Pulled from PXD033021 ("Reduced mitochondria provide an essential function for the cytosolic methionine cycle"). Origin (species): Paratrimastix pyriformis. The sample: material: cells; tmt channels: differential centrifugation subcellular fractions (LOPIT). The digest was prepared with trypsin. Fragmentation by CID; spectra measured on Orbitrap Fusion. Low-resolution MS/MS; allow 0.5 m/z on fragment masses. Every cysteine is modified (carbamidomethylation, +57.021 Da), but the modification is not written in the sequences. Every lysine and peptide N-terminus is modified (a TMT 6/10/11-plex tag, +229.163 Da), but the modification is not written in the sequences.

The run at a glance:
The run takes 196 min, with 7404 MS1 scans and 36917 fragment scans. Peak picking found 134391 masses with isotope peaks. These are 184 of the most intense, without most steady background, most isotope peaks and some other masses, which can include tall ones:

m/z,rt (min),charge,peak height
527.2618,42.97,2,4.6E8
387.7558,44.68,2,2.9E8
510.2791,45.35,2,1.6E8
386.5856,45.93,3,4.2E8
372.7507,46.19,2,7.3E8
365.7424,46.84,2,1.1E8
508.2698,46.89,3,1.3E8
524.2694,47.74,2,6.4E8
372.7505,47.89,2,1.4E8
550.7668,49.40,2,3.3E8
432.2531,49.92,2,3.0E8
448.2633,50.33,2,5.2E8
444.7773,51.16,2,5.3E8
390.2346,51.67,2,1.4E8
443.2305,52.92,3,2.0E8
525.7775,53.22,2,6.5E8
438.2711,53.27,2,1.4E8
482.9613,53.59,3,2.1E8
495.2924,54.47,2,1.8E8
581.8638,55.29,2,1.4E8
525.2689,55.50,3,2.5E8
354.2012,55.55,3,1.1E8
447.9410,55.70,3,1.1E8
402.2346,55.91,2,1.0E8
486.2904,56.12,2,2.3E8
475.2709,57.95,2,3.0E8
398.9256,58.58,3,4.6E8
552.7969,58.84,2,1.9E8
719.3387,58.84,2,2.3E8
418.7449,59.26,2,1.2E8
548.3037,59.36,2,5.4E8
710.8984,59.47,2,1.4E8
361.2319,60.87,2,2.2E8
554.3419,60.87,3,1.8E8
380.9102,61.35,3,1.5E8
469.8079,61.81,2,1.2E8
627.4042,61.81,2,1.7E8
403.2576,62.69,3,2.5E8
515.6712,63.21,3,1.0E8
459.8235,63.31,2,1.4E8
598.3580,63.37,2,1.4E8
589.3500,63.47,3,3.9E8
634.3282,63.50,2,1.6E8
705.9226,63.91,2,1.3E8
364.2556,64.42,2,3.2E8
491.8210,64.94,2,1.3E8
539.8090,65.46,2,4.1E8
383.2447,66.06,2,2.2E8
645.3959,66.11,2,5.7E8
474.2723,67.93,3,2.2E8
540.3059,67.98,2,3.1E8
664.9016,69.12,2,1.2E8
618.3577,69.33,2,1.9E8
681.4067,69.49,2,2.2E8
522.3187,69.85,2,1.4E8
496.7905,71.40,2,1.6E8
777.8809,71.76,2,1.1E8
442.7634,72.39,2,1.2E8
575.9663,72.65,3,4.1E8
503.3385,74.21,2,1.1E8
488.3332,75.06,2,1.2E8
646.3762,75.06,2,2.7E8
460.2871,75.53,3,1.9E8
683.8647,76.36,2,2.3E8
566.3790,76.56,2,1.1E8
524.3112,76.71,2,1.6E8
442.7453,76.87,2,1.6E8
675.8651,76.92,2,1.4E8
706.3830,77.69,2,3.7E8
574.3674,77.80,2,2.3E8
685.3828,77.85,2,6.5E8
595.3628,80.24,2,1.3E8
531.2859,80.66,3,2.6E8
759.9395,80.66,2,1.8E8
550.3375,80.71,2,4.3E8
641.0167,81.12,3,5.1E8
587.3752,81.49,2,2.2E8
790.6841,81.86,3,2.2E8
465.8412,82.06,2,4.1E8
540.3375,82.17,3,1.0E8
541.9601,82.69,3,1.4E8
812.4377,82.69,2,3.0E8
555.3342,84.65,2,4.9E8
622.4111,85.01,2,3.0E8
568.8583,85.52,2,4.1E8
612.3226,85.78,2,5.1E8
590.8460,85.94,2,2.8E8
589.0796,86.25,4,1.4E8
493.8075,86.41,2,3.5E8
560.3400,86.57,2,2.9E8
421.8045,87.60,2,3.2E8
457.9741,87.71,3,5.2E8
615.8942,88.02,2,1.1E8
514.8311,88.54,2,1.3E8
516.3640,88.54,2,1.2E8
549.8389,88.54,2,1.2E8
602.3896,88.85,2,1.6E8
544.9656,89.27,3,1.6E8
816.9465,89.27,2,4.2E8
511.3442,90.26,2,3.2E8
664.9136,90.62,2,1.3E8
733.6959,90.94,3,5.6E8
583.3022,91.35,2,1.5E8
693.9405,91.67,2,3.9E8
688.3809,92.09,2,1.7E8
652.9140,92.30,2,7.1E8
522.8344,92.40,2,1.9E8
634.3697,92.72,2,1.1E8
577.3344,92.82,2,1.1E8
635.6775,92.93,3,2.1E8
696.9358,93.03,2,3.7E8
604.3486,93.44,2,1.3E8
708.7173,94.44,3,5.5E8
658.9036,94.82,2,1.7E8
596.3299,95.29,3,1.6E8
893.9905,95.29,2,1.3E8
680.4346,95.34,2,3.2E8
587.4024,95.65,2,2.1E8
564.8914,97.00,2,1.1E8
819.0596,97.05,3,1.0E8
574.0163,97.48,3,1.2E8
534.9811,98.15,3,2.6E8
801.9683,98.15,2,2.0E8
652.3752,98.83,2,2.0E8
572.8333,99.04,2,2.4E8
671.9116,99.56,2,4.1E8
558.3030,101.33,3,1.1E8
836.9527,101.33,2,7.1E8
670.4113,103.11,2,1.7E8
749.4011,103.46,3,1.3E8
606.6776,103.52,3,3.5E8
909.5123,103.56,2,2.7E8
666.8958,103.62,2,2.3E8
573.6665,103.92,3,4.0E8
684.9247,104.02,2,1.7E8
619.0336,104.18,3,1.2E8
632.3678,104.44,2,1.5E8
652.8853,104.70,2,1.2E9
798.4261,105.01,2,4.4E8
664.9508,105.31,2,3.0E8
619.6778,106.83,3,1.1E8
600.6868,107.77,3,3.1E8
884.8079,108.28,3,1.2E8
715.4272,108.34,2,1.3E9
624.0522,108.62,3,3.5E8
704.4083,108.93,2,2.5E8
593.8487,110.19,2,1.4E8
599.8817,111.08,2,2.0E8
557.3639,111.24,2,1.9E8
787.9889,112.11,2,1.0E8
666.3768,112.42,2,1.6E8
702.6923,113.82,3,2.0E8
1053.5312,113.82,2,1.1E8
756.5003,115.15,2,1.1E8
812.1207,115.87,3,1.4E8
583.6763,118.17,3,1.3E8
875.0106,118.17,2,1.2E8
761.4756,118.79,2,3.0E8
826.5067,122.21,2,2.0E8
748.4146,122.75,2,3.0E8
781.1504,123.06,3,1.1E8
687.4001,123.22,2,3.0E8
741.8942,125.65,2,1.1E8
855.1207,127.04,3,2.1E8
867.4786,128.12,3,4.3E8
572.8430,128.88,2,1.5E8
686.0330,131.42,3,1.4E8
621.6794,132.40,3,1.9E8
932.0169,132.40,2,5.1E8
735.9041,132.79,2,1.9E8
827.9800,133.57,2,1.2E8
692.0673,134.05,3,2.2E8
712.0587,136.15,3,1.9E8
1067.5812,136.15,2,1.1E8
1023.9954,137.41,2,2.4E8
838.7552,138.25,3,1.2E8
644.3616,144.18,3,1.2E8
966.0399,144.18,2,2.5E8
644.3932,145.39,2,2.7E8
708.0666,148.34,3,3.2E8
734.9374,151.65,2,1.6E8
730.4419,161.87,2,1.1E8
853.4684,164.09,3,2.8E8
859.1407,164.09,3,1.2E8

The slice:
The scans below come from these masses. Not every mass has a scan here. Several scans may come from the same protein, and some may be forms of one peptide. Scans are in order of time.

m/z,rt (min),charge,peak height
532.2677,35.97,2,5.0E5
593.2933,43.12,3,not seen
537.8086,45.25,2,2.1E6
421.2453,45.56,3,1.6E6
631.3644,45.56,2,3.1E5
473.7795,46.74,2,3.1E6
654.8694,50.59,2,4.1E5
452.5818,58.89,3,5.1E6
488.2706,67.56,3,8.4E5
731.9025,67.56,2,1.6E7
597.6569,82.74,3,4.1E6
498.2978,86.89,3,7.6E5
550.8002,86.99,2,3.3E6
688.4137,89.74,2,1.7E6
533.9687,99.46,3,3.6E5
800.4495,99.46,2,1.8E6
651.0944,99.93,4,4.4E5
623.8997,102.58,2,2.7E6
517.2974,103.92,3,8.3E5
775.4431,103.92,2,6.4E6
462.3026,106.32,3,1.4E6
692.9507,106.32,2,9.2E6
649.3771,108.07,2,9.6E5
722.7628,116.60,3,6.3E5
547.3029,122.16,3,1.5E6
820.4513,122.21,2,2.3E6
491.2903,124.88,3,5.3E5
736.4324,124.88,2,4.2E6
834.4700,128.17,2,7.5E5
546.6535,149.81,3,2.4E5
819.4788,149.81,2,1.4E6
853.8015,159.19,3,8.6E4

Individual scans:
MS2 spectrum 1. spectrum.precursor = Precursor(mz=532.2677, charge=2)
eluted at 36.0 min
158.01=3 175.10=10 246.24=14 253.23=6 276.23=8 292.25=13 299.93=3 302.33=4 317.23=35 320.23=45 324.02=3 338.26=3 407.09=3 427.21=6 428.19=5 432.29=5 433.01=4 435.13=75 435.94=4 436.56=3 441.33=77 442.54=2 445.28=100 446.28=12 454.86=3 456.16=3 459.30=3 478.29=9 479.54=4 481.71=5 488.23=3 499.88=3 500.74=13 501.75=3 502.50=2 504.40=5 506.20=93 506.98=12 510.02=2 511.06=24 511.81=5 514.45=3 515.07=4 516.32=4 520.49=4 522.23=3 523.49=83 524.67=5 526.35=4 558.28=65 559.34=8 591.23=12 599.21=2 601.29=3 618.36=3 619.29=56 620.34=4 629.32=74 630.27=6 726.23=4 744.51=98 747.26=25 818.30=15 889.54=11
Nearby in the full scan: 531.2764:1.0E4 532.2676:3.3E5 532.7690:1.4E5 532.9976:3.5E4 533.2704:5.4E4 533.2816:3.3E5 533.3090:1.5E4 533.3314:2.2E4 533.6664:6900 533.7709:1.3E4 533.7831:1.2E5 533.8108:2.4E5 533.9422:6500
Rank 1: unassigned

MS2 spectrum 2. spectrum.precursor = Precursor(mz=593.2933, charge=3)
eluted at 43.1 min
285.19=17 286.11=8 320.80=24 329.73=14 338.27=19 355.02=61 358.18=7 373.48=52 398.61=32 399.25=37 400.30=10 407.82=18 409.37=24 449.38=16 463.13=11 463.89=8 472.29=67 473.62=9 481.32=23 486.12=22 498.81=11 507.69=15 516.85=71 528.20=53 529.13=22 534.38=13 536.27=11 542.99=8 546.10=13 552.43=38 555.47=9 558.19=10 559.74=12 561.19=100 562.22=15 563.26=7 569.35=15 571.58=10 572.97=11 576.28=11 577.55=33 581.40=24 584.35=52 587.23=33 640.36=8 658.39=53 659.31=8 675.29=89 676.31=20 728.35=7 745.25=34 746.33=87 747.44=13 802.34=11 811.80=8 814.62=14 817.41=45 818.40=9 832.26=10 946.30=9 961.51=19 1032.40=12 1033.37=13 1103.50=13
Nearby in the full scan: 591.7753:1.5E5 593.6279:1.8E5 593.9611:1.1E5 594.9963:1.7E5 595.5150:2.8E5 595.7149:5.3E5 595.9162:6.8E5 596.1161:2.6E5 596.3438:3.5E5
Rank 1: QQTASSEAAFESHR - near certain, 99%
From: Lupus brain antigen (PAPYR_366, A0ABQ8UXD1)
Annotation:
| m/z | ion |
|---|---|
| 399.25 | y3 |
| 528.20 | y4 |
| 675.29 | y5 |
| 338.27 | y5++ |
| 746.33 | y6 |
| 817.41 | y7 |
| 409.37 | y7++ |
| 946.30 | y8 |
| 473.62 | y8++ |
| 1033.37 | y9 |
| 561.19 | y10++ |
| 358.18 | b1 |
| 486.12 | b2 |
| 658.39 | b4 |
| 745.25 | b5 |
| 832.26 | b6 |
| 961.51 | b7 |
| 481.32 | b7++ |
| 1032.40 | b8 |
| 516.85 | b8++ |
| 1103.50 | b9 |
| 552.43 | b9++ |
| 802.34 | b13++ |
| 569.35 | b3-H2O |
| 640.36 | b4-H2O |
| 472.29 | b7-H2O++ |
| 507.69 | b8-H2O++ |
| 400.30 | y3 iso1 |
| 529.13 | y4 iso1 |
| 659.31 | b4 iso1 |
| 676.31 | y5 iso1 |
| 747.44 | y6 iso1 |
| 818.40 | y7 iso1 |

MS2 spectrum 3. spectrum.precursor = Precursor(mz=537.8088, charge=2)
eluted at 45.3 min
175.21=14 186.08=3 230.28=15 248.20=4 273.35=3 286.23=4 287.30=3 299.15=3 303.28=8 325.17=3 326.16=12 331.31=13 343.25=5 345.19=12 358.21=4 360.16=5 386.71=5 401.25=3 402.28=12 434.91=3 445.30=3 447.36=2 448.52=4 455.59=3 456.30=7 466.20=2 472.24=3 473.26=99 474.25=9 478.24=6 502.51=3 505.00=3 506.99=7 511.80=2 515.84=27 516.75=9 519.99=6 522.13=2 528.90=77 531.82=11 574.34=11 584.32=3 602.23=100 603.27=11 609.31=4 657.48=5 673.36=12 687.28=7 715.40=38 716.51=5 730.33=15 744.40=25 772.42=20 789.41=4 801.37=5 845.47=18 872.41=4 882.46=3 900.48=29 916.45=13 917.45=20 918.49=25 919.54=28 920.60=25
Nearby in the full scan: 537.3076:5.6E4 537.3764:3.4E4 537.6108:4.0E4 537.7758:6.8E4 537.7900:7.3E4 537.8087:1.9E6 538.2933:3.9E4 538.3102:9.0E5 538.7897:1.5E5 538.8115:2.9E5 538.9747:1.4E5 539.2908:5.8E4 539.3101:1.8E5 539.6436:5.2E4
Rank 1: TAAELGQR - near certain, 99%
From: ALG-2 interacting protein X (PAPYR_5852, A0ABQ8UGS3)
Annotation:
| m/z | ion |
|---|---|
| 175.21 | y1 |
| 360.16 | y3 |
| 602.23 | y5 |
| 673.36 | y6 |
| 744.40 | y7 |
| 331.31 | b1 |
| 402.28 | b2 |
| 715.40 | b5 |
| 772.42 | b6 |
| 900.48 | b7 |
| 286.23 | y2-NH3 |
| 343.25 | y3-NH3 |
| 882.46 | b7-H2O |
| 445.30 | a3 |
| 574.34 | a4 |
| 303.28 | a1 or y2 |
| 473.26 | y4 or b3 |
| 528.90 | prec-H2O++ |
| 603.27 | y5 iso1 |
| 716.51 | b5 iso1 |

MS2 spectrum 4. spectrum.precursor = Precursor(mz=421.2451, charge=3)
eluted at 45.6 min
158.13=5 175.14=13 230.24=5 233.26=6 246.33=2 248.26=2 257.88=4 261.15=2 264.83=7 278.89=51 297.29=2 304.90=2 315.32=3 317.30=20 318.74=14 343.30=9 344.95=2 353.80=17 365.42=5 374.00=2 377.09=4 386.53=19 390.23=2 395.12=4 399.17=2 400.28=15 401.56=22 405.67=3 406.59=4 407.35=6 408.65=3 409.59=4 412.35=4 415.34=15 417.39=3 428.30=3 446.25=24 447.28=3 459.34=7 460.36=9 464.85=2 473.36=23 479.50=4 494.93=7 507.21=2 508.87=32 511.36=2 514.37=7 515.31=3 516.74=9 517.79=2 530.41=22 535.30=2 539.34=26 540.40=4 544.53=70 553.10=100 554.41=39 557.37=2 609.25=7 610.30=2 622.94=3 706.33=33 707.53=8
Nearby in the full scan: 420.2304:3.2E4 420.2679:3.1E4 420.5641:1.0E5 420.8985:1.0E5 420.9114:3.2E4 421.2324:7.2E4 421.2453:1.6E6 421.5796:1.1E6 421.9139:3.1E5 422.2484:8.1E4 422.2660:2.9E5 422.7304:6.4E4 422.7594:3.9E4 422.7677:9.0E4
Rank 1: LGRPYEAAR - near certain, 98%
From: Lupus brain antigen (PAPYR_366, A0ABQ8UXD1)
Annotation:
| m/z | ion |
|---|---|
| 175.14 | y1 |
| 317.30 | y3 |
| 446.25 | y4 |
| 609.25 | y5 |
| 706.33 | y6 |
| 353.80 | y6++ |
| 460.36 | y8++ |
| 343.30 | b1 |
| 400.28 | b2 |
| 278.89 | b3++ |
| 473.36 | b6++ |
| 508.87 | b7++ |
| 544.53 | b8++ |
| 158.13 | y1-NH3 |
| 539.34 | b3-NH3 |
| 315.32 | a1 |
| 415.34 | prec-H2O+++ |
| 447.28 | y4 iso1 |
| 540.40 | b3-NH3 iso1 |
| 610.30 | y5 iso1 |
| 707.53 | y6 iso1 |

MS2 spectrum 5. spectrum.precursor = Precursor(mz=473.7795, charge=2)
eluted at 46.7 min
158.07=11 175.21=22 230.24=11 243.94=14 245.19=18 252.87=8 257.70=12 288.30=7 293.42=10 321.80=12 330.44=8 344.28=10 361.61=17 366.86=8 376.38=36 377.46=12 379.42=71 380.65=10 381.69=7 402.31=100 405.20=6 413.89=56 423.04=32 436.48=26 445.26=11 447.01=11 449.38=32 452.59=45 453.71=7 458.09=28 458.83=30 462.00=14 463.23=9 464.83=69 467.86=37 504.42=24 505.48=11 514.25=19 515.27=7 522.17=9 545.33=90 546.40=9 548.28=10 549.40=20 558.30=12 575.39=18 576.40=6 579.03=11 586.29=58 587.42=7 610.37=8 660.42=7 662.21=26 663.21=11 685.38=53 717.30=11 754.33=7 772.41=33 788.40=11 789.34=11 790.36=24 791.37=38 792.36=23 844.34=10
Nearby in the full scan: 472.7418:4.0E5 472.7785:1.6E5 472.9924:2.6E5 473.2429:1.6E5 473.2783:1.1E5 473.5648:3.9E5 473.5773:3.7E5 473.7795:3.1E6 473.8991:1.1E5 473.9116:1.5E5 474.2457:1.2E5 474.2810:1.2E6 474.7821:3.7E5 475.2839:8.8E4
Rank 1: GDAIVSR - toss-up, 60%
From: Adaptor protein complex 4 (AP-4) (PAPYR_5907, A0ABQ8UJF9), if the peptide is right
Annotation:
| m/z | ion |
|---|---|
| 175.21 | y1 |
| 545.33 | y5 |
| 660.42 | y6 |
| 402.31 | b2 |
| 586.29 | b4 |
| 685.38 | b5 |
| 772.41 | b6 |
| 158.07 | y1-NH3 |
| 754.33 | b6-H2O |
| 445.26 | a3 |
| 558.30 | a4 |
| 464.83 | prec-H2O++ |
| 546.40 | y5 iso1 |
| 587.42 | b4 iso1 |

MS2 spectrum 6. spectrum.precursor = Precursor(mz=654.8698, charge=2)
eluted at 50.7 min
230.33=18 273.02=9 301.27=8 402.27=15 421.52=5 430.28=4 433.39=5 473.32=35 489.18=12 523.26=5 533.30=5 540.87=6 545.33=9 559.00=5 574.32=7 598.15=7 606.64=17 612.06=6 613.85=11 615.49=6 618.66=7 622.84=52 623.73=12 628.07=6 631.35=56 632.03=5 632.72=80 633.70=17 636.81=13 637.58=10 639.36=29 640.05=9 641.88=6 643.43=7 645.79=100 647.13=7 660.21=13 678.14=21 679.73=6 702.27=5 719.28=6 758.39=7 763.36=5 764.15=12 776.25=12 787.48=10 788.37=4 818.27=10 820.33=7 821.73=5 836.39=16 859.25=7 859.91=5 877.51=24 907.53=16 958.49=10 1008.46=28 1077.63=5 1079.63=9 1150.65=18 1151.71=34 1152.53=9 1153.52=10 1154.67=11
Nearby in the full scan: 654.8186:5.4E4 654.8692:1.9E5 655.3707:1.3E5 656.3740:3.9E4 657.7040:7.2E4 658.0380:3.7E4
Rank 1: ATSTSVTVTGR - near certain, 99%
From: IPT/TIG domain protein (PAPYR_8378, A0ABQ8UD88)
Annotation:
| m/z | ion |
|---|---|
| 533.30 | y5 |
| 632.72 | y6 |
| 719.28 | y7 |
| 820.33 | y8 |
| 907.53 | y9 |
| 1008.46 | y10 |
| 301.27 | b1 |
| 402.27 | b2 |
| 489.18 | b3 |
| 776.25 | b6 |
| 877.51 | b7 |
| 1077.63 | b9 |
| 615.49 | y6-NH3 |
| 702.27 | y7-NH3 |
| 758.39 | b6-H2O |
| 958.49 | b8-H2O |
| 645.79 | prec-H2O++ |
| 633.70 | y6 iso1 |

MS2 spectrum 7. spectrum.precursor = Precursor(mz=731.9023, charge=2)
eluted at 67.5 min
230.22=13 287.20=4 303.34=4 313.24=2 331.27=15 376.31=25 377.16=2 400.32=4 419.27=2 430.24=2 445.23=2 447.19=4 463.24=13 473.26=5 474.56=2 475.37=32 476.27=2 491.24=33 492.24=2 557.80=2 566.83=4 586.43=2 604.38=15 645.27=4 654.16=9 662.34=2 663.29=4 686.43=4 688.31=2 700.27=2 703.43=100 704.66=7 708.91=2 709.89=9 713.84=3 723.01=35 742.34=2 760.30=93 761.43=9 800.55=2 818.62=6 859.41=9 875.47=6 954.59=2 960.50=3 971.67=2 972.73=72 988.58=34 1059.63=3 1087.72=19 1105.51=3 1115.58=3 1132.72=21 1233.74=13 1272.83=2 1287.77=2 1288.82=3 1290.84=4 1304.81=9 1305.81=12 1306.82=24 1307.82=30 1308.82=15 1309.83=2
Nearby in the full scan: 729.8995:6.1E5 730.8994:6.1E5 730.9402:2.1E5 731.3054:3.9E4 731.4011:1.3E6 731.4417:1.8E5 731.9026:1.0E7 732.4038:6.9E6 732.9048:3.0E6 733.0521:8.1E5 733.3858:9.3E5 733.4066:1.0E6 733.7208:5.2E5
Rank 1: TCPGDVEVK - near certain, 99%
From: Adenylate kinase (PAPYR_6951, A0ABQ8UE67)
Annotation:
| m/z | ion |
|---|---|
| 376.31 | y1 |
| 475.37 | y2 |
| 604.38 | y3 |
| 703.43 | y4 |
| 818.62 | y5 |
| 875.47 | y6 |
| 972.73 | y7 |
| 1132.72 | y8 |
| 566.83 | y8++ |
| 331.27 | b1 |
| 491.24 | b2 |
| 645.27 | b4 |
| 760.30 | b5 |
| 859.41 | b6 |
| 988.58 | b7 |
| 1087.72 | b8 |
| 586.43 | y3-H2O |
| 686.43 | y4-NH3 |
| 800.55 | y5-H2O |
| 954.59 | y7-H2O |
| 1115.58 | y8-NH3 |
| 473.26 | b2-H2O |
| 742.34 | b5-H2O |
| 303.34 | a1 |
| 463.24 | a2 |
| 960.50 | a7 |
| 1059.63 | a8 |
| 723.01 | prec-H2O++ |
| 377.16 | y1 iso1 |
| 476.27 | y2 iso1 |
| 492.24 | b2 iso1 |
| 761.43 | b5 iso1 |

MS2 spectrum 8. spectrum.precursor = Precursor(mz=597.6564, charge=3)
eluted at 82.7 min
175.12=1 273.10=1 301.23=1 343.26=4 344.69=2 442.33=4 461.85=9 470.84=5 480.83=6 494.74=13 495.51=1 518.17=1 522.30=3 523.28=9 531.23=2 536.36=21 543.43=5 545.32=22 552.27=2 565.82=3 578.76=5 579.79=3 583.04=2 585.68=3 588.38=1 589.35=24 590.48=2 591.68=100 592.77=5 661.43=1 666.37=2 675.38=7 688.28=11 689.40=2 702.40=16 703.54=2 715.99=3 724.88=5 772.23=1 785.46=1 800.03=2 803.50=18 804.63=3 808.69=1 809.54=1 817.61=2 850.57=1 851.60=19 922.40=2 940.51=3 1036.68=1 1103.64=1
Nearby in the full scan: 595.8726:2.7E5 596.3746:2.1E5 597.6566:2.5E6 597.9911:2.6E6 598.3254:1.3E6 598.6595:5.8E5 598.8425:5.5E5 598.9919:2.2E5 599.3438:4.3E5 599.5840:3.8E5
Rank 1: CQAVYHTIFVPAR - near certain, 99%
From: Adenylate kinase (PAPYR_6951, A0ABQ8UE67)
Annotation:
| m/z | ion |
|---|---|
| 343.26 | y3 |
| 442.33 | y4 |
| 702.40 | y6 |
| 803.50 | y7 |
| 940.51 | y8 |
| 470.84 | y8++ |
| 1103.64 | y9 |
| 552.27 | y9++ |
| 688.28 | b4 |
| 851.60 | b5 |
| 494.74 | b6++ |
| 545.32 | b7++ |
| 675.38 | b9++ |
| 724.88 | b10++ |
| 461.85 | y8-H2O++ |
| 543.43 | y9-H2O++ |
| 536.36 | b7-H2O++ |
| 715.99 | b10-H2O++ |
| 800.03 | b12-H2O++ |
| 589.35 | y5 or b3 |
| 591.68 | prec-H2O+++ |
| 689.40 | b4 iso1 |
| 703.54 | y6 iso1 |
| 804.63 | y7 iso1 |

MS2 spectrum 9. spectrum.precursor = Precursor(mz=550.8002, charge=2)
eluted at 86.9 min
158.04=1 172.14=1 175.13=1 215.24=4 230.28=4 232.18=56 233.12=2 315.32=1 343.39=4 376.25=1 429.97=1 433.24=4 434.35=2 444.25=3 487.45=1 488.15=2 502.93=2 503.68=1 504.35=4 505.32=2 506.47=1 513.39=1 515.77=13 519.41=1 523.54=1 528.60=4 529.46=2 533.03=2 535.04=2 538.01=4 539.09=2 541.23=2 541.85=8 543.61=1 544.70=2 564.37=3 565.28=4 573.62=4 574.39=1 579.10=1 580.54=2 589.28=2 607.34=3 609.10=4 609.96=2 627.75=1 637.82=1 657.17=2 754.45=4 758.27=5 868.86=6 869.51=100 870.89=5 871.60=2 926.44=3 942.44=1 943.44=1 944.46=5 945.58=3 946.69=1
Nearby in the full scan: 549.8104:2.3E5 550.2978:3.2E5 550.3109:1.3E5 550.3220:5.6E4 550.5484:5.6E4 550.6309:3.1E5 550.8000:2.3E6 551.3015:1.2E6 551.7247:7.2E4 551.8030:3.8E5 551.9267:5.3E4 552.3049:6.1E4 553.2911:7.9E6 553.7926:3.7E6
Rank 1: LTYFDGR - near certain, 98%
From: Charged multivesicular body protein 6 (PAPYR_4089, A0ABQ8UKF6)
Annotation:
| m/z | ion |
|---|---|
| 232.18 | y2 |
| 758.27 | y6 |
| 343.39 | b1 |
| 444.25 | b2 |
| 607.34 | b3 |
| 754.45 | b4 |
| 869.51 | b5 |
| 926.44 | b6 |
| 589.28 | b3-H2O |
| 541.85 | prec-H2O++ |

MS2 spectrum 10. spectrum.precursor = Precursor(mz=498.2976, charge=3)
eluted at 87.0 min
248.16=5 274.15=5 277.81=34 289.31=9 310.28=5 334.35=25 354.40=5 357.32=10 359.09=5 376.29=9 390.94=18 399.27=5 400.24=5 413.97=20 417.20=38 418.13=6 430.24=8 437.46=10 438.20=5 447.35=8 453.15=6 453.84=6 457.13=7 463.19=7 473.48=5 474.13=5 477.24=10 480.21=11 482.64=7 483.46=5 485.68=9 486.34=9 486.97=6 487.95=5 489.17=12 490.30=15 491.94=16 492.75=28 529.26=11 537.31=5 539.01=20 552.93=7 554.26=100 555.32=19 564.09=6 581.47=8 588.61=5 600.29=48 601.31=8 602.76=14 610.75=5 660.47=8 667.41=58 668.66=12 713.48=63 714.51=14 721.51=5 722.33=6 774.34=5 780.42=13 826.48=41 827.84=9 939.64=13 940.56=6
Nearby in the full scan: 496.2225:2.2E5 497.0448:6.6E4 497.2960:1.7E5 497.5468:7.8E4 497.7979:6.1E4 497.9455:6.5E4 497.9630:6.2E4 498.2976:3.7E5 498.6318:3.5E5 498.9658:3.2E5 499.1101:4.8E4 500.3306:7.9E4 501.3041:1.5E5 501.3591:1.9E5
Rank 1: EAVALLLHQNR - near certain, 99%
From: Methyltransferase FkbM domain-containing protein (PAPYR_5909, A0ABQ8ULJ6)
Annotation:
| m/z | ion |
|---|---|
| 417.20 | y3 |
| 554.26 | y4 |
| 277.81 | y4++ |
| 667.41 | y5 |
| 334.35 | y5++ |
| 780.42 | y6 |
| 390.94 | y6++ |
| 447.35 | y7++ |
| 430.24 | b2 |
| 529.26 | b3 |
| 600.29 | b4 |
| 713.48 | b5 |
| 357.32 | b5++ |
| 826.48 | b6 |
| 413.97 | b6++ |
| 939.64 | b7 |
| 539.01 | b8++ |
| 602.76 | b9++ |
| 399.27 | y3-H2O |
| 418.13 | y3 iso1 |
| 555.32 | y4 iso1 |
| 601.31 | b4 iso1 |
| 714.51 | b5 iso1 |
| 940.56 | b7 iso1 |

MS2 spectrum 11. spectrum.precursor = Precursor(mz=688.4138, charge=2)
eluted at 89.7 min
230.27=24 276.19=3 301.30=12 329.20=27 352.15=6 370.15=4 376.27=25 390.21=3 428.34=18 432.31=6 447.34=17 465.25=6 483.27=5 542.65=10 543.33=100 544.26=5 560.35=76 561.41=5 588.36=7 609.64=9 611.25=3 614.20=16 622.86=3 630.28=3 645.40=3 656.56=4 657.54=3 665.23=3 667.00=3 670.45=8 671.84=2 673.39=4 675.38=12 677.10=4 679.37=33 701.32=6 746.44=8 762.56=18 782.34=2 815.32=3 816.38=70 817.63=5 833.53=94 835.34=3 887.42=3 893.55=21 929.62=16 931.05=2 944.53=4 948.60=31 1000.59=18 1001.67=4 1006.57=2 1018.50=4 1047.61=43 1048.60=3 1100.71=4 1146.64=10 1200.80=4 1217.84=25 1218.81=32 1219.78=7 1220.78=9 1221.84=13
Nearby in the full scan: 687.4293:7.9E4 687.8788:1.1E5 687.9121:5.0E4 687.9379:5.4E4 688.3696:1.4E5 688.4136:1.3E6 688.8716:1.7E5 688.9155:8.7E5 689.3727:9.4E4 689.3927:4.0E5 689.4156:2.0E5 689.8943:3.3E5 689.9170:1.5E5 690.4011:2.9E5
Rank 1: VVDASDLAK - near certain, 99%
From: Tubulin binding cofactor C (PAPYR_293, A0ABQ8UVC7)
Annotation:
| m/z | ion |
|---|---|
| 376.27 | y1 |
| 447.34 | y2 |
| 560.35 | y3 |
| 675.38 | y4 |
| 762.56 | y5 |
| 833.53 | y6 |
| 948.60 | y7 |
| 1047.61 | y8 |
| 329.20 | b1 |
| 428.34 | b2 |
| 543.33 | b3 |
| 614.20 | b4 |
| 701.32 | b5 |
| 816.38 | b6 |
| 929.62 | b7 |
| 1000.59 | b8 |
| 301.30 | a1 |
| 673.39 | a5 |
| 679.37 | prec-H2O++ |
| 544.26 | b3 iso1 |
| 561.41 | y3 iso1 |
| 1001.67 | b8 iso1 |
| 1048.60 | y8 iso1 |

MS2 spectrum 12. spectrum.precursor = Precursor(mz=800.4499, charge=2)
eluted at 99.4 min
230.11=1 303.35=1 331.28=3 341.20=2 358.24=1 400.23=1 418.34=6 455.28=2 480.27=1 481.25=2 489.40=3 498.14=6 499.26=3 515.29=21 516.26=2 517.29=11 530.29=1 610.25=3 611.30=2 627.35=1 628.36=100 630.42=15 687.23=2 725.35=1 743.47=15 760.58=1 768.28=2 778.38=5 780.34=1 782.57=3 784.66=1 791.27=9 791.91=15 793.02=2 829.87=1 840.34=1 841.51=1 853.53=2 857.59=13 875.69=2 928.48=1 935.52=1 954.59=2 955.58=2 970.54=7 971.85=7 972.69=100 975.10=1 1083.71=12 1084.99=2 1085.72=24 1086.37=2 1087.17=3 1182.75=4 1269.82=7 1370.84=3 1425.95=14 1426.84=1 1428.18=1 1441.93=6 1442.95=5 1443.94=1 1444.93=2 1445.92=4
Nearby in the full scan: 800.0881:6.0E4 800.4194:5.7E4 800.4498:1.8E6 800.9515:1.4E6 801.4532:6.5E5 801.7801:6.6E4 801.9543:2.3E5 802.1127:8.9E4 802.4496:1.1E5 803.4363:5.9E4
Rank 1: TSVLLNDIPQDR - near certain, 99%
From: Methyltransferase FkbM domain-containing protein (PAPYR_5909, A0ABQ8ULJ6)
Annotation:
| m/z | ion |
|---|---|
| 515.29 | y4 |
| 628.36 | y5 |
| 970.54 | y8 |
| 1083.71 | y9 |
| 1269.82 | y11 |
| 331.28 | b1 |
| 517.29 | b3 |
| 630.42 | b4 |
| 972.69 | b7 |
| 1085.72 | b8 |
| 1425.95 | b11 |
| 954.59 | b7-H2O |
| 955.58 | b7-NH3 |
| 489.40 | a3 |
| 743.47 | y6 or b5 |
| 857.59 | b6 or y7 |
| 791.27 | prec-H2O++ |
| 516.26 | y4 iso1 |
| 1426.84 | b11 iso1 |

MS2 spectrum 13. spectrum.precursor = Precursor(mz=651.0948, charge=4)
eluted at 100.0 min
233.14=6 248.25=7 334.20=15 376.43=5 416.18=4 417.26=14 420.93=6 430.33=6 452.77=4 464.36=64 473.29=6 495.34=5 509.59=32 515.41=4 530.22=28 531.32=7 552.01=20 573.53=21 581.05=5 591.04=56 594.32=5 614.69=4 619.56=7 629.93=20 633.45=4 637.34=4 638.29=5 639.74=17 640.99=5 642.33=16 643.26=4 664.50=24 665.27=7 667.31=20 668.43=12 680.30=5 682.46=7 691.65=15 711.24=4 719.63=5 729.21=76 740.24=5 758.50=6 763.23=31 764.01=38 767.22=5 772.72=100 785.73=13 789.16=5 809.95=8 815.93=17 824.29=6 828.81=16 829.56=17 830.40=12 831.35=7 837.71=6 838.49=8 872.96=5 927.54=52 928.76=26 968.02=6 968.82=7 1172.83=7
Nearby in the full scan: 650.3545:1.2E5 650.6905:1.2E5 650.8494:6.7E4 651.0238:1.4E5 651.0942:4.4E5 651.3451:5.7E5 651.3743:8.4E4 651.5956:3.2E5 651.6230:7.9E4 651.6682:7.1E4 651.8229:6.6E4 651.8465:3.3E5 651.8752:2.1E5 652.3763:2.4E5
Rank 1: none found

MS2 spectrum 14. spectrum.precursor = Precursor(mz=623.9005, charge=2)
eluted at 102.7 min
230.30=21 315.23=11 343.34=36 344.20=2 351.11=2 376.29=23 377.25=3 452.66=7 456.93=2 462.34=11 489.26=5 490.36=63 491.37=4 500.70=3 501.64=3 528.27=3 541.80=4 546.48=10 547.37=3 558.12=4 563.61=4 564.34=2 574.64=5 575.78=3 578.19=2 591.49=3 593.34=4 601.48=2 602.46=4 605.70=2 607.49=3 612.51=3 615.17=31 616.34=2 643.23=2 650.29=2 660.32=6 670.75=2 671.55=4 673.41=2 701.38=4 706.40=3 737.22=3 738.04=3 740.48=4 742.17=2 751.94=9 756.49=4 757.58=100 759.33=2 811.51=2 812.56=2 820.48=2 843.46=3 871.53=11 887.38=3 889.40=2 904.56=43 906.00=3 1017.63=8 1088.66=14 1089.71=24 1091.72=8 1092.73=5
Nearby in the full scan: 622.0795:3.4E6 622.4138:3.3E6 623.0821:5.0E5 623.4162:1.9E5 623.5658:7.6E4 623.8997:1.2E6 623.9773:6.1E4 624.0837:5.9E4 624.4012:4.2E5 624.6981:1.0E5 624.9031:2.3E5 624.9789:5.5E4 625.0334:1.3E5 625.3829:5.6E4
Rank 1: LFPNGIK - very likely, 95%
From: Tubulin binding cofactor C (PAPYR_293, A0ABQ8UVC7)
Annotation:
| m/z | ion |
|---|---|
| 376.29 | y1 |
| 489.26 | y2 |
| 546.48 | y3 |
| 660.32 | y4 |
| 757.58 | y5 |
| 904.56 | y6 |
| 343.34 | b1 |
| 490.36 | b2 |
| 701.38 | b4 |
| 871.53 | b6 |
| 315.23 | a1 |
| 462.34 | a2 |
| 615.17 | prec-H2O++ |
| 377.25 | y1 iso1 |
| 491.37 | b2 iso1 |
| 547.37 | y3 iso1 |

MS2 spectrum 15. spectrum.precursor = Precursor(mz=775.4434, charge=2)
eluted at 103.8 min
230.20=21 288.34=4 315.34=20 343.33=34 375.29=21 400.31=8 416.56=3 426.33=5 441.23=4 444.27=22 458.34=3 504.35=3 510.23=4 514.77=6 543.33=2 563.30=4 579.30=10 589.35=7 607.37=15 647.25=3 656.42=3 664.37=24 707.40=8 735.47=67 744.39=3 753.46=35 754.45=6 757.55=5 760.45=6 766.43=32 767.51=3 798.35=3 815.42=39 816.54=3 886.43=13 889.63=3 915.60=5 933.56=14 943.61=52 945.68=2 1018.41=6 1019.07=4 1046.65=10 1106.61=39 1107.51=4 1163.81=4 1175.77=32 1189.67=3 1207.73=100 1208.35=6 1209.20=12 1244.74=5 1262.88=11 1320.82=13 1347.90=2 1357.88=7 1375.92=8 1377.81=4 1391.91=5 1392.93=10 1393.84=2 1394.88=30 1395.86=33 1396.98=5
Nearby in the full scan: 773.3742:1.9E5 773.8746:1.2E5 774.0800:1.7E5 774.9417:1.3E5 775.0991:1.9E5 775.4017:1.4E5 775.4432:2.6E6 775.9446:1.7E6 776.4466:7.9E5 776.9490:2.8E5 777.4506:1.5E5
Rank 1: ITYGAPTLESIR - near certain, 99%
From: 60S ribosomal protein L7 (PAPYR_6524, A0ABQ8UI34)
Annotation:
| m/z | ion |
|---|---|
| 288.34 | y2 |
| 375.29 | y3 |
| 504.35 | y4 |
| 815.42 | y7 |
| 886.43 | y8 |
| 943.61 | y9 |
| 1106.61 | y10 |
| 1207.73 | y11 |
| 343.33 | b1 |
| 444.27 | b2 |
| 607.37 | b3 |
| 664.37 | b4 |
| 735.47 | b5 |
| 933.56 | b7 |
| 1046.65 | b8 |
| 1175.77 | b9 |
| 1262.88 | b10 |
| 1375.92 | b11 |
| 1189.67 | y11-H2O |
| 426.33 | b2-H2O |
| 589.35 | b3-H2O |
| 915.60 | b7-H2O |
| 1244.74 | b10-H2O |
| 1357.88 | b11-H2O |
| 315.34 | a1 |
| 579.30 | a3 |
| 707.40 | a5 |
| 1347.90 | a11 |
| 766.43 | prec-H2O++ |
| 816.54 | y7 iso1 |
| 1107.51 | y10 iso1 |

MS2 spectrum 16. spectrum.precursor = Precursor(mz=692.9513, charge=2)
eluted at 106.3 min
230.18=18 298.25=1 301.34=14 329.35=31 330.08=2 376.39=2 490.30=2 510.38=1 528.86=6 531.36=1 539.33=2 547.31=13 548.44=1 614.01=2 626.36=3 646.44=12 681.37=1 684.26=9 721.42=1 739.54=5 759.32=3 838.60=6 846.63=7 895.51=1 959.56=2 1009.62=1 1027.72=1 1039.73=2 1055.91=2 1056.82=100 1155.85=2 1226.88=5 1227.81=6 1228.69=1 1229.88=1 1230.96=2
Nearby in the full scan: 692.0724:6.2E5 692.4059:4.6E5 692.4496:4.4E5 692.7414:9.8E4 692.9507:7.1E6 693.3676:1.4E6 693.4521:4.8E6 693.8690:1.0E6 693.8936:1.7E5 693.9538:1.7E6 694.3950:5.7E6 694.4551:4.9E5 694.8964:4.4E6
Rank 1: VPLSIVGNK - near certain, 99%
From: Tubulin binding cofactor C (PAPYR_293, A0ABQ8UVC7)
Annotation:
| m/z | ion |
|---|---|
| 376.39 | y1 |
| 490.30 | y2 |
| 547.31 | y3 |
| 646.44 | y4 |
| 759.32 | y5 |
| 846.63 | y6 |
| 1056.82 | y8 |
| 528.86 | y8++ |
| 329.35 | b1 |
| 539.33 | b3 |
| 626.36 | b4 |
| 739.54 | b5 |
| 838.60 | b6 |
| 1009.62 | b8 |
| 1039.73 | y8-NH3 |
| 301.34 | a1 |
| 684.26 | prec-H2O++ |
| 548.44 | y3 iso1 |

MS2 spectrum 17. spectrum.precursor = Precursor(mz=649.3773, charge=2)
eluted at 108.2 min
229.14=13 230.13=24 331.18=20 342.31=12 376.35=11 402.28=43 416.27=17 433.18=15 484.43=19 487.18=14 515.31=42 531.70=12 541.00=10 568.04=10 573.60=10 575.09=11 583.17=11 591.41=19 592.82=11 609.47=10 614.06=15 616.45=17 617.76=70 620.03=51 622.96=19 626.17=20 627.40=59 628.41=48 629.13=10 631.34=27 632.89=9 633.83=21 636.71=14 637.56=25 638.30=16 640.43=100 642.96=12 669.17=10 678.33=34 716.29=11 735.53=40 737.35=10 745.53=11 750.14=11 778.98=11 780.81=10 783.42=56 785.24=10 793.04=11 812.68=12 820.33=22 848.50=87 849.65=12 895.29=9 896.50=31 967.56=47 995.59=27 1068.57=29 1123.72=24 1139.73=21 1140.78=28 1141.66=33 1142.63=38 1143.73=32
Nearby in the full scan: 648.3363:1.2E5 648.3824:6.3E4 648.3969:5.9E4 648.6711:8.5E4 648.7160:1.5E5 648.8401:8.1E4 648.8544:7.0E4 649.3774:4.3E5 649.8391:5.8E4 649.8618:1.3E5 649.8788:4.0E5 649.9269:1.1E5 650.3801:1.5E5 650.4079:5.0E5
Rank 1: TAIYGLFQR - near certain, 99%
From: Lupus brain antigen (PAPYR_366, A0ABQ8UXD1)
Annotation:
| m/z | ion |
|---|---|
| 783.42 | y6 |
| 896.50 | y7 |
| 967.56 | y8 |
| 484.43 | y8++ |
| 331.18 | b1 |
| 402.28 | b2 |
| 515.31 | b3 |
| 678.33 | b4 |
| 735.53 | b5 |
| 848.50 | b6 |
| 995.59 | b7 |
| 1123.72 | b8 |
| 433.18 | y3-NH3 |
| 640.43 | prec-H2O++ |
| 849.65 | b6 iso1 |

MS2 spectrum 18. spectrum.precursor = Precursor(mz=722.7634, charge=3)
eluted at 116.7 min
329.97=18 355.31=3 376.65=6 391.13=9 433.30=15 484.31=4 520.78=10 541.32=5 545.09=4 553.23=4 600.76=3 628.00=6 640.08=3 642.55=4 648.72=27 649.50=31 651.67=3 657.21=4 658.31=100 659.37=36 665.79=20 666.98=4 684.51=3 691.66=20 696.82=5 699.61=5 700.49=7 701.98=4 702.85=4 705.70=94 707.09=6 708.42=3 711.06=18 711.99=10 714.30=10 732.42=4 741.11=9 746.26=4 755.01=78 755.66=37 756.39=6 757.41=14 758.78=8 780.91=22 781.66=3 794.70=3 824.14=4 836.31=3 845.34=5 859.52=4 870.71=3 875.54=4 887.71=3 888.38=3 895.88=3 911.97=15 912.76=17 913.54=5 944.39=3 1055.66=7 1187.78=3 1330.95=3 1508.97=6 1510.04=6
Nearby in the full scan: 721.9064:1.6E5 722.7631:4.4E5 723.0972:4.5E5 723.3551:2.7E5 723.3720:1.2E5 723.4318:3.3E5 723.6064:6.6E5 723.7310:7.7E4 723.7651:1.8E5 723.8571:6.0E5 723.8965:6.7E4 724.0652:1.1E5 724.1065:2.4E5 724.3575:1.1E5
Rank 1: ICTHIIITDIVPQGK - near certain, 99%
From: Lupus brain antigen (PAPYR_366, A0ABQ8UXD1)
Annotation:
| m/z | ion |
|---|---|
| 433.30 | y2 |
| 658.31 | y4 |
| 329.97 | y4++ |
| 757.41 | y5 |
| 912.76 | y14++ |
| 741.11 | b4 |
| 648.72 | b9++ |
| 705.70 | b10++ |
| 1508.97 | b11 |
| 755.01 | b11++ |
| 895.88 | b14++ |
| 836.31 | b5-H2O |
| 659.37 | y4 iso1 |
| 1510.04 | b11 iso1 |

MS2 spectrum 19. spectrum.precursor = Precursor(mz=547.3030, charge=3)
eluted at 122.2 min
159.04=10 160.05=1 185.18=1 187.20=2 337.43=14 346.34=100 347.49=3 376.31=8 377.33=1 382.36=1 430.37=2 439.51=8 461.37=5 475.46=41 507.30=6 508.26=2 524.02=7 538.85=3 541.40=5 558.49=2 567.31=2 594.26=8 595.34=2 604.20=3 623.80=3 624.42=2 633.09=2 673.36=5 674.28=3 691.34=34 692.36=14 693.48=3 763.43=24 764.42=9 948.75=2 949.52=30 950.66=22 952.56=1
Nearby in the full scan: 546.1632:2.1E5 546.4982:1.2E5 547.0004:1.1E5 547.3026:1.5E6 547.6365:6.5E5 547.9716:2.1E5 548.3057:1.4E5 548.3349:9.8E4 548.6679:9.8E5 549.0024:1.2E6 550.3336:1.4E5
Rank 1: VSFEAWPSMK - near certain, 99%
From: peptidylprolyl isomerase (PAPYR_7939, A0ABQ8UD62)
Annotation:
| m/z | ion |
|---|---|
| 376.31 | y1 |
| 507.30 | y2 |
| 594.26 | y3 |
| 691.34 | y4 |
| 346.34 | y4++ |
| 439.51 | y5++ |
| 763.43 | b5 |
| 949.52 | b6 |
| 475.46 | b6++ |
| 524.02 | b7++ |
| 633.09 | b9++ |
| 673.36 | y4-H2O |
| 430.37 | y5-H2O++ |
| 623.80 | b9-H2O++ |
| 541.40 | prec-H2O+++ |
| 159.04 | imm W |
| 377.33 | y1 iso1 |
| 508.26 | y2 iso1 |
| 595.34 | y3 iso1 |
| 674.28 | y4-H2O iso1 |
| 764.42 | b5 iso1 |
| 950.66 | b6 iso1 |

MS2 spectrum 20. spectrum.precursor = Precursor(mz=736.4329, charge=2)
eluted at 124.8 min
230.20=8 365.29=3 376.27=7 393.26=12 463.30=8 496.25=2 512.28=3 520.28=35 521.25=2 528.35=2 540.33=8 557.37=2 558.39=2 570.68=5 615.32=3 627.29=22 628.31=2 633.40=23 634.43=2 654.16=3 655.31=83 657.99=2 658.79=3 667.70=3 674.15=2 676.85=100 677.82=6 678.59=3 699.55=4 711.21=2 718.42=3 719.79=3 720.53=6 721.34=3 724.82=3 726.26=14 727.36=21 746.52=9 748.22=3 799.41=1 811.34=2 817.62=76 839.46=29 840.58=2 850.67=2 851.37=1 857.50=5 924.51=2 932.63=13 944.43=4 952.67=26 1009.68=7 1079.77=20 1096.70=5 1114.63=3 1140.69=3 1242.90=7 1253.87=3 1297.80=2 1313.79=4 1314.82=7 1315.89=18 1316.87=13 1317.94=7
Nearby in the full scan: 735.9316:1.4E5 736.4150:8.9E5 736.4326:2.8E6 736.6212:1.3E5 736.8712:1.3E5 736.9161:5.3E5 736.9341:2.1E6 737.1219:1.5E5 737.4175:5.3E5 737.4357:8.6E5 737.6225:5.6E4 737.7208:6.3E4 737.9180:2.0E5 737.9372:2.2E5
Rank 1: YFDALLGSK - near certain, 99%
From: Charged multivesicular body protein 6 (PAPYR_4089, A0ABQ8UKF6)
Annotation:
| m/z | ion |
|---|---|
| 376.27 | y1 |
| 463.30 | y2 |
| 520.28 | y3 |
| 633.40 | y4 |
| 746.52 | y5 |
| 817.62 | y6 |
| 932.63 | y7 |
| 1079.77 | y8 |
| 393.26 | b1 |
| 540.33 | b2 |
| 655.31 | b3 |
| 726.26 | b4 |
| 839.46 | b5 |
| 952.67 | b6 |
| 1009.68 | b7 |
| 1096.70 | b8 |
| 365.29 | a1 |
| 512.28 | a2 |
| 627.29 | a3 |
| 727.36 | prec-H2O++ |
| 521.25 | y3 iso1 |
| 634.43 | y4 iso1 |
| 840.58 | b5 iso1 |

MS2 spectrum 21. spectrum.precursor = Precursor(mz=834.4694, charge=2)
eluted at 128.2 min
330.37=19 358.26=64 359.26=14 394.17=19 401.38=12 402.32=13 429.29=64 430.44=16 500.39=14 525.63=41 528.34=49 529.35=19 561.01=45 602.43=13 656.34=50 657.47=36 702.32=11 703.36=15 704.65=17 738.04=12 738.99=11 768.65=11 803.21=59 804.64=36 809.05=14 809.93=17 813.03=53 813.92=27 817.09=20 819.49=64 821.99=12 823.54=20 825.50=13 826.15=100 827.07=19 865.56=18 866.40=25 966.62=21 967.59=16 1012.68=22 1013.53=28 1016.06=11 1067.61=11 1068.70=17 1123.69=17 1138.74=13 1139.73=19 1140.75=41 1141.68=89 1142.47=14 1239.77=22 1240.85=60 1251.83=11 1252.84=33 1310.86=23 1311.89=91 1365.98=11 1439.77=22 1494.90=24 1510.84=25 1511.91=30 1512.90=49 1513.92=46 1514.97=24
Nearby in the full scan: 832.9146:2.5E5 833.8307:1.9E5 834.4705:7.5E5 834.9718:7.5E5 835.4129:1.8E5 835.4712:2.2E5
Rank 1: QAVQFYTALLER - near certain, 99%
From: ALG-2 interacting protein X (PAPYR_5852, A0ABQ8UGS3)
Annotation:
| m/z | ion |
|---|---|
| 702.32 | y6 |
| 865.56 | y7 |
| 1012.68 | y8 |
| 1140.75 | y9 |
| 1239.77 | y10 |
| 1310.86 | y11 |
| 358.26 | b1 |
| 429.29 | b2 |
| 528.34 | b3 |
| 656.34 | b4 |
| 966.62 | b6 |
| 1067.61 | b7 |
| 1138.74 | b8 |
| 1251.83 | b9 |
| 330.37 | a1 |
| 401.38 | a2 |
| 500.39 | a3 |
| 825.50 | prec-H2O++ |
| 359.26 | b1 iso1 |
| 430.44 | b2 iso1 |
| 529.35 | b3 iso1 |
| 967.59 | b6 iso1 |

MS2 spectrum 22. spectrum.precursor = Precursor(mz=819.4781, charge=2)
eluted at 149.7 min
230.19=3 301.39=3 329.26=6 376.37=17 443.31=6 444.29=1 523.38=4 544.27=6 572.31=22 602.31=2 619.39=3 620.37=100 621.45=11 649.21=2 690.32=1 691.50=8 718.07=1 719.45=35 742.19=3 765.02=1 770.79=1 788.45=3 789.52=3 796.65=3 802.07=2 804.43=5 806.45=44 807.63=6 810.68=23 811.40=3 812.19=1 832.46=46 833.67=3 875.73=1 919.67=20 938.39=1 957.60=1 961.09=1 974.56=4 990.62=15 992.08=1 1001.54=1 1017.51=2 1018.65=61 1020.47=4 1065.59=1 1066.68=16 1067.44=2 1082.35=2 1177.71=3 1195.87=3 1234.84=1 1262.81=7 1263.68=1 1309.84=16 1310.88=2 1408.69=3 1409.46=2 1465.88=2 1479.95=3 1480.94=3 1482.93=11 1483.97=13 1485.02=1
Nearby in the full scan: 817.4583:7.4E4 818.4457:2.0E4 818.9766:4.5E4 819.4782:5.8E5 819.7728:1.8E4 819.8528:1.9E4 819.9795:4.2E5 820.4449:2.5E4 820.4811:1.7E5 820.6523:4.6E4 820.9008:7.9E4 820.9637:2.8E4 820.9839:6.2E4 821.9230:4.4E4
Rank 1: VNEFLWPFK - near certain, 99%
From: 60S ribosomal protein L7 (PAPYR_6524, A0ABQ8UI34)
Annotation:
| m/z | ion |
|---|---|
| 376.37 | y1 |
| 523.38 | y2 |
| 620.37 | y3 |
| 806.45 | y4 |
| 919.67 | y5 |
| 1066.68 | y6 |
| 1195.87 | y7 |
| 1309.84 | y8 |
| 329.26 | b1 |
| 443.31 | b2 |
| 572.31 | b3 |
| 719.45 | b4 |
| 832.46 | b5 |
| 1018.65 | b6 |
| 1262.81 | b8 |
| 788.45 | y4-H2O |
| 1177.71 | y7-H2O |
| 301.39 | a1 |
| 544.27 | a3 |
| 691.50 | a4 |
| 804.43 | a5 |
| 990.62 | a6 |
| 810.68 | prec-H2O++ |
| 444.29 | b2 iso1 |
| 621.45 | y3 iso1 |
| 807.63 | y4 iso1 |
| 1263.68 | b8 iso1 |
| 1310.88 | y8 iso1 |

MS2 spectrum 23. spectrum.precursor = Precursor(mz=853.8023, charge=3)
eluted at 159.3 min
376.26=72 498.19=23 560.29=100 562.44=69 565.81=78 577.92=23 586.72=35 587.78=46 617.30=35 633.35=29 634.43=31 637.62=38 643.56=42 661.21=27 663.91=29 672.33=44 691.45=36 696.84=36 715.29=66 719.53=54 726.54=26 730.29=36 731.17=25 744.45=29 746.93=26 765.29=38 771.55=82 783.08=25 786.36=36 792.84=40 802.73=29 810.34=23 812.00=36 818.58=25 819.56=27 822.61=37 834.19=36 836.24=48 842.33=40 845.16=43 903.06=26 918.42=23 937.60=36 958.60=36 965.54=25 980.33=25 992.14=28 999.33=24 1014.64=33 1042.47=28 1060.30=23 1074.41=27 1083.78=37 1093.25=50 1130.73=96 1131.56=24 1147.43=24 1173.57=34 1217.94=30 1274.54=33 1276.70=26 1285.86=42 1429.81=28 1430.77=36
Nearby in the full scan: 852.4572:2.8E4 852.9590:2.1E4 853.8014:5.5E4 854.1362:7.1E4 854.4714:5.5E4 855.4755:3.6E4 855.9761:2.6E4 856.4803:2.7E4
Rank 1: YGLGVDPAGLLGSPDVADAWK - near certain, 98%
From: Methyltransferase FkbM domain-containing protein (PAPYR_5909, A0ABQ8ULJ6)
Annotation:
| m/z | ion |
|---|---|
| 376.26 | y1 |
| 562.44 | y2 |
| 633.35 | y3 |
| 819.56 | y5 |
| 1130.73 | y8 |
| 999.33 | y18++ |
| 719.53 | b5 |
| 586.72 | b10++ |
| 1285.86 | b11 |
| 643.56 | b11++ |
| 672.33 | b12++ |
| 1429.81 | b13 |
| 715.29 | b13++ |
| 577.92 | b10-H2O++ |
| 634.43 | b11-H2O++ |
| 1131.56 | y8 iso1 |

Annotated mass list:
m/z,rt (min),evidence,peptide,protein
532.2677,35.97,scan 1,unknown,-
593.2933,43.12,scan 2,QQTASSEAAFESHR,Lupus brain antigen (A0ABQ8UXD1)
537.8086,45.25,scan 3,TAAELGQR,ALG-2 interacting protein X (A0ABQ8UGS3)
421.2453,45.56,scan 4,LGRPYEAAR,Lupus brain antigen (A0ABQ8UXD1)
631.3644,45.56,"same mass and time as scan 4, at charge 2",LGRPYEAAR,Lupus brain antigen (A0ABQ8UXD1)
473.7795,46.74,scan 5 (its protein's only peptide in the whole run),GDAIVSR (uncertain),"Adaptor protein complex 4 (AP-4) (A0ABQ8UJF9), if the peptide is right (rests on one peptide)"
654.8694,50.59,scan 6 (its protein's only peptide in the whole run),ATSTSVTVTGR,IPT/TIG domain protein (A0ABQ8UD88) (rests on one peptide)
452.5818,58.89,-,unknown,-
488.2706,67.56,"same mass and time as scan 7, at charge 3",TCPGDVEVK,Adenylate kinase (A0ABQ8UE67)
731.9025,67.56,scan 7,TCPGDVEVK,Adenylate kinase (A0ABQ8UE67)
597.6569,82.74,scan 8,CQAVYHTIFVPAR,Adenylate kinase (A0ABQ8UE67)
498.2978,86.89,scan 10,EAVALLLHQNR,Methyltransferase FkbM domain-containing protein (A0ABQ8ULJ6)
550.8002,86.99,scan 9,LTYFDGR,Charged multivesicular body protein 6 (A0ABQ8UKF6)
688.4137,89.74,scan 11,VVDASDLAK,Tubulin binding cofactor C (A0ABQ8UVC7)
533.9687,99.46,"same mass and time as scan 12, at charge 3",TSVLLNDIPQDR,Methyltransferase FkbM domain-containing protein (A0ABQ8ULJ6)
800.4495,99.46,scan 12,TSVLLNDIPQDR,Methyltransferase FkbM domain-containing protein (A0ABQ8ULJ6)
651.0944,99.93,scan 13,unknown,-
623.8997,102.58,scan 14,LFPNGIK,Tubulin binding cofactor C (A0ABQ8UVC7)
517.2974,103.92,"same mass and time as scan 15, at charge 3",ITYGAPTLESIR,60S ribosomal protein L7 (A0ABQ8UI34)
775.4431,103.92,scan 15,ITYGAPTLESIR,60S ribosomal protein L7 (A0ABQ8UI34)
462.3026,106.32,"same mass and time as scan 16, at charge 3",VPLSIVGNK,Tubulin binding cofactor C (A0ABQ8UVC7)
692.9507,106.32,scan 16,VPLSIVGNK,Tubulin binding cofactor C (A0ABQ8UVC7)
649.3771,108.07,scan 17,TAIYGLFQR,Lupus brain antigen (A0ABQ8UXD1)
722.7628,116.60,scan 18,ICTHIIITDIVPQGK,Lupus brain antigen (A0ABQ8UXD1)
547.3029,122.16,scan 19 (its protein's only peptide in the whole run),VSFEAWPSMK,peptidylprolyl isomerase (A0ABQ8UD62) (rests on one peptide)
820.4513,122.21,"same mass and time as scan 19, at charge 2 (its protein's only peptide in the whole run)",VSFEAWPSMK,peptidylprolyl isomerase (A0ABQ8UD62) (rests on one peptide)
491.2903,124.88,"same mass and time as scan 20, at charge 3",YFDALLGSK,Charged multivesicular body protein 6 (A0ABQ8UKF6)
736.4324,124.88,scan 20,YFDALLGSK,Charged multivesicular body protein 6 (A0ABQ8UKF6)
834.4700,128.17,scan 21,QAVQFYTALLER,ALG-2 interacting protein X (A0ABQ8UGS3)
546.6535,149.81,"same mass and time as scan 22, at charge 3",VNEFLWPFK,60S ribosomal protein L7 (A0ABQ8UI34)
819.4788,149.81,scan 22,VNEFLWPFK,60S ribosomal protein L7 (A0ABQ8UI34)
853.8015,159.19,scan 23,YGLGVDPAGLLGSPDVADAWK,Methyltransferase FkbM domain-containing protein (A0ABQ8ULJ6)

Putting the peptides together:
- Scans 2, 4, 17 and 18: 4 peptides of Lupus brain antigen (PAPYR_366, A0ABQ8UXD1). These scans cover residues 151-165, 798-806, 1129-1142 and 1354-1362 of its 2636 residues.
- Scans 3 and 21: 2 peptides of ALG-2 interacting protein X (PAPYR_5852, A0ABQ8UGS3). These scans cover residues 456-463 and 640-651 of its 816 residues.
- Scans 7 and 8: 2 peptides of Adenylate kinase (PAPYR_6951, A0ABQ8UE67). These scans cover residues 185-197 and 204-212 of its 276 residues.
- Scans 9 and 20: 2 peptides of Charged multivesicular body protein 6 (PAPYR_4089, A0ABQ8UKF6). These scans cover residues 7-13 and 131-139 of its 409 residues.
- Scans 10, 12 and 23: 3 peptides of Methyltransferase FkbM domain-containing protein (PAPYR_5909, A0ABQ8ULJ6). These scans cover residues 1381-1401, 1711-1722 and 1844-1854 of its 1866 residues.
- Scans 11, 14 and 16: 3 peptides of Tubulin binding cofactor C (PAPYR_293, A0ABQ8UVC7). These scans cover residues 397-405, 426-434 and 450-456 of its 1315 residues.
- Scans 15 and 22: 2 peptides of 60S ribosomal protein L7 (PAPYR_6524, A0ABQ8UI34). These scans cover residues 139-150 and 204-212 of its 248 residues.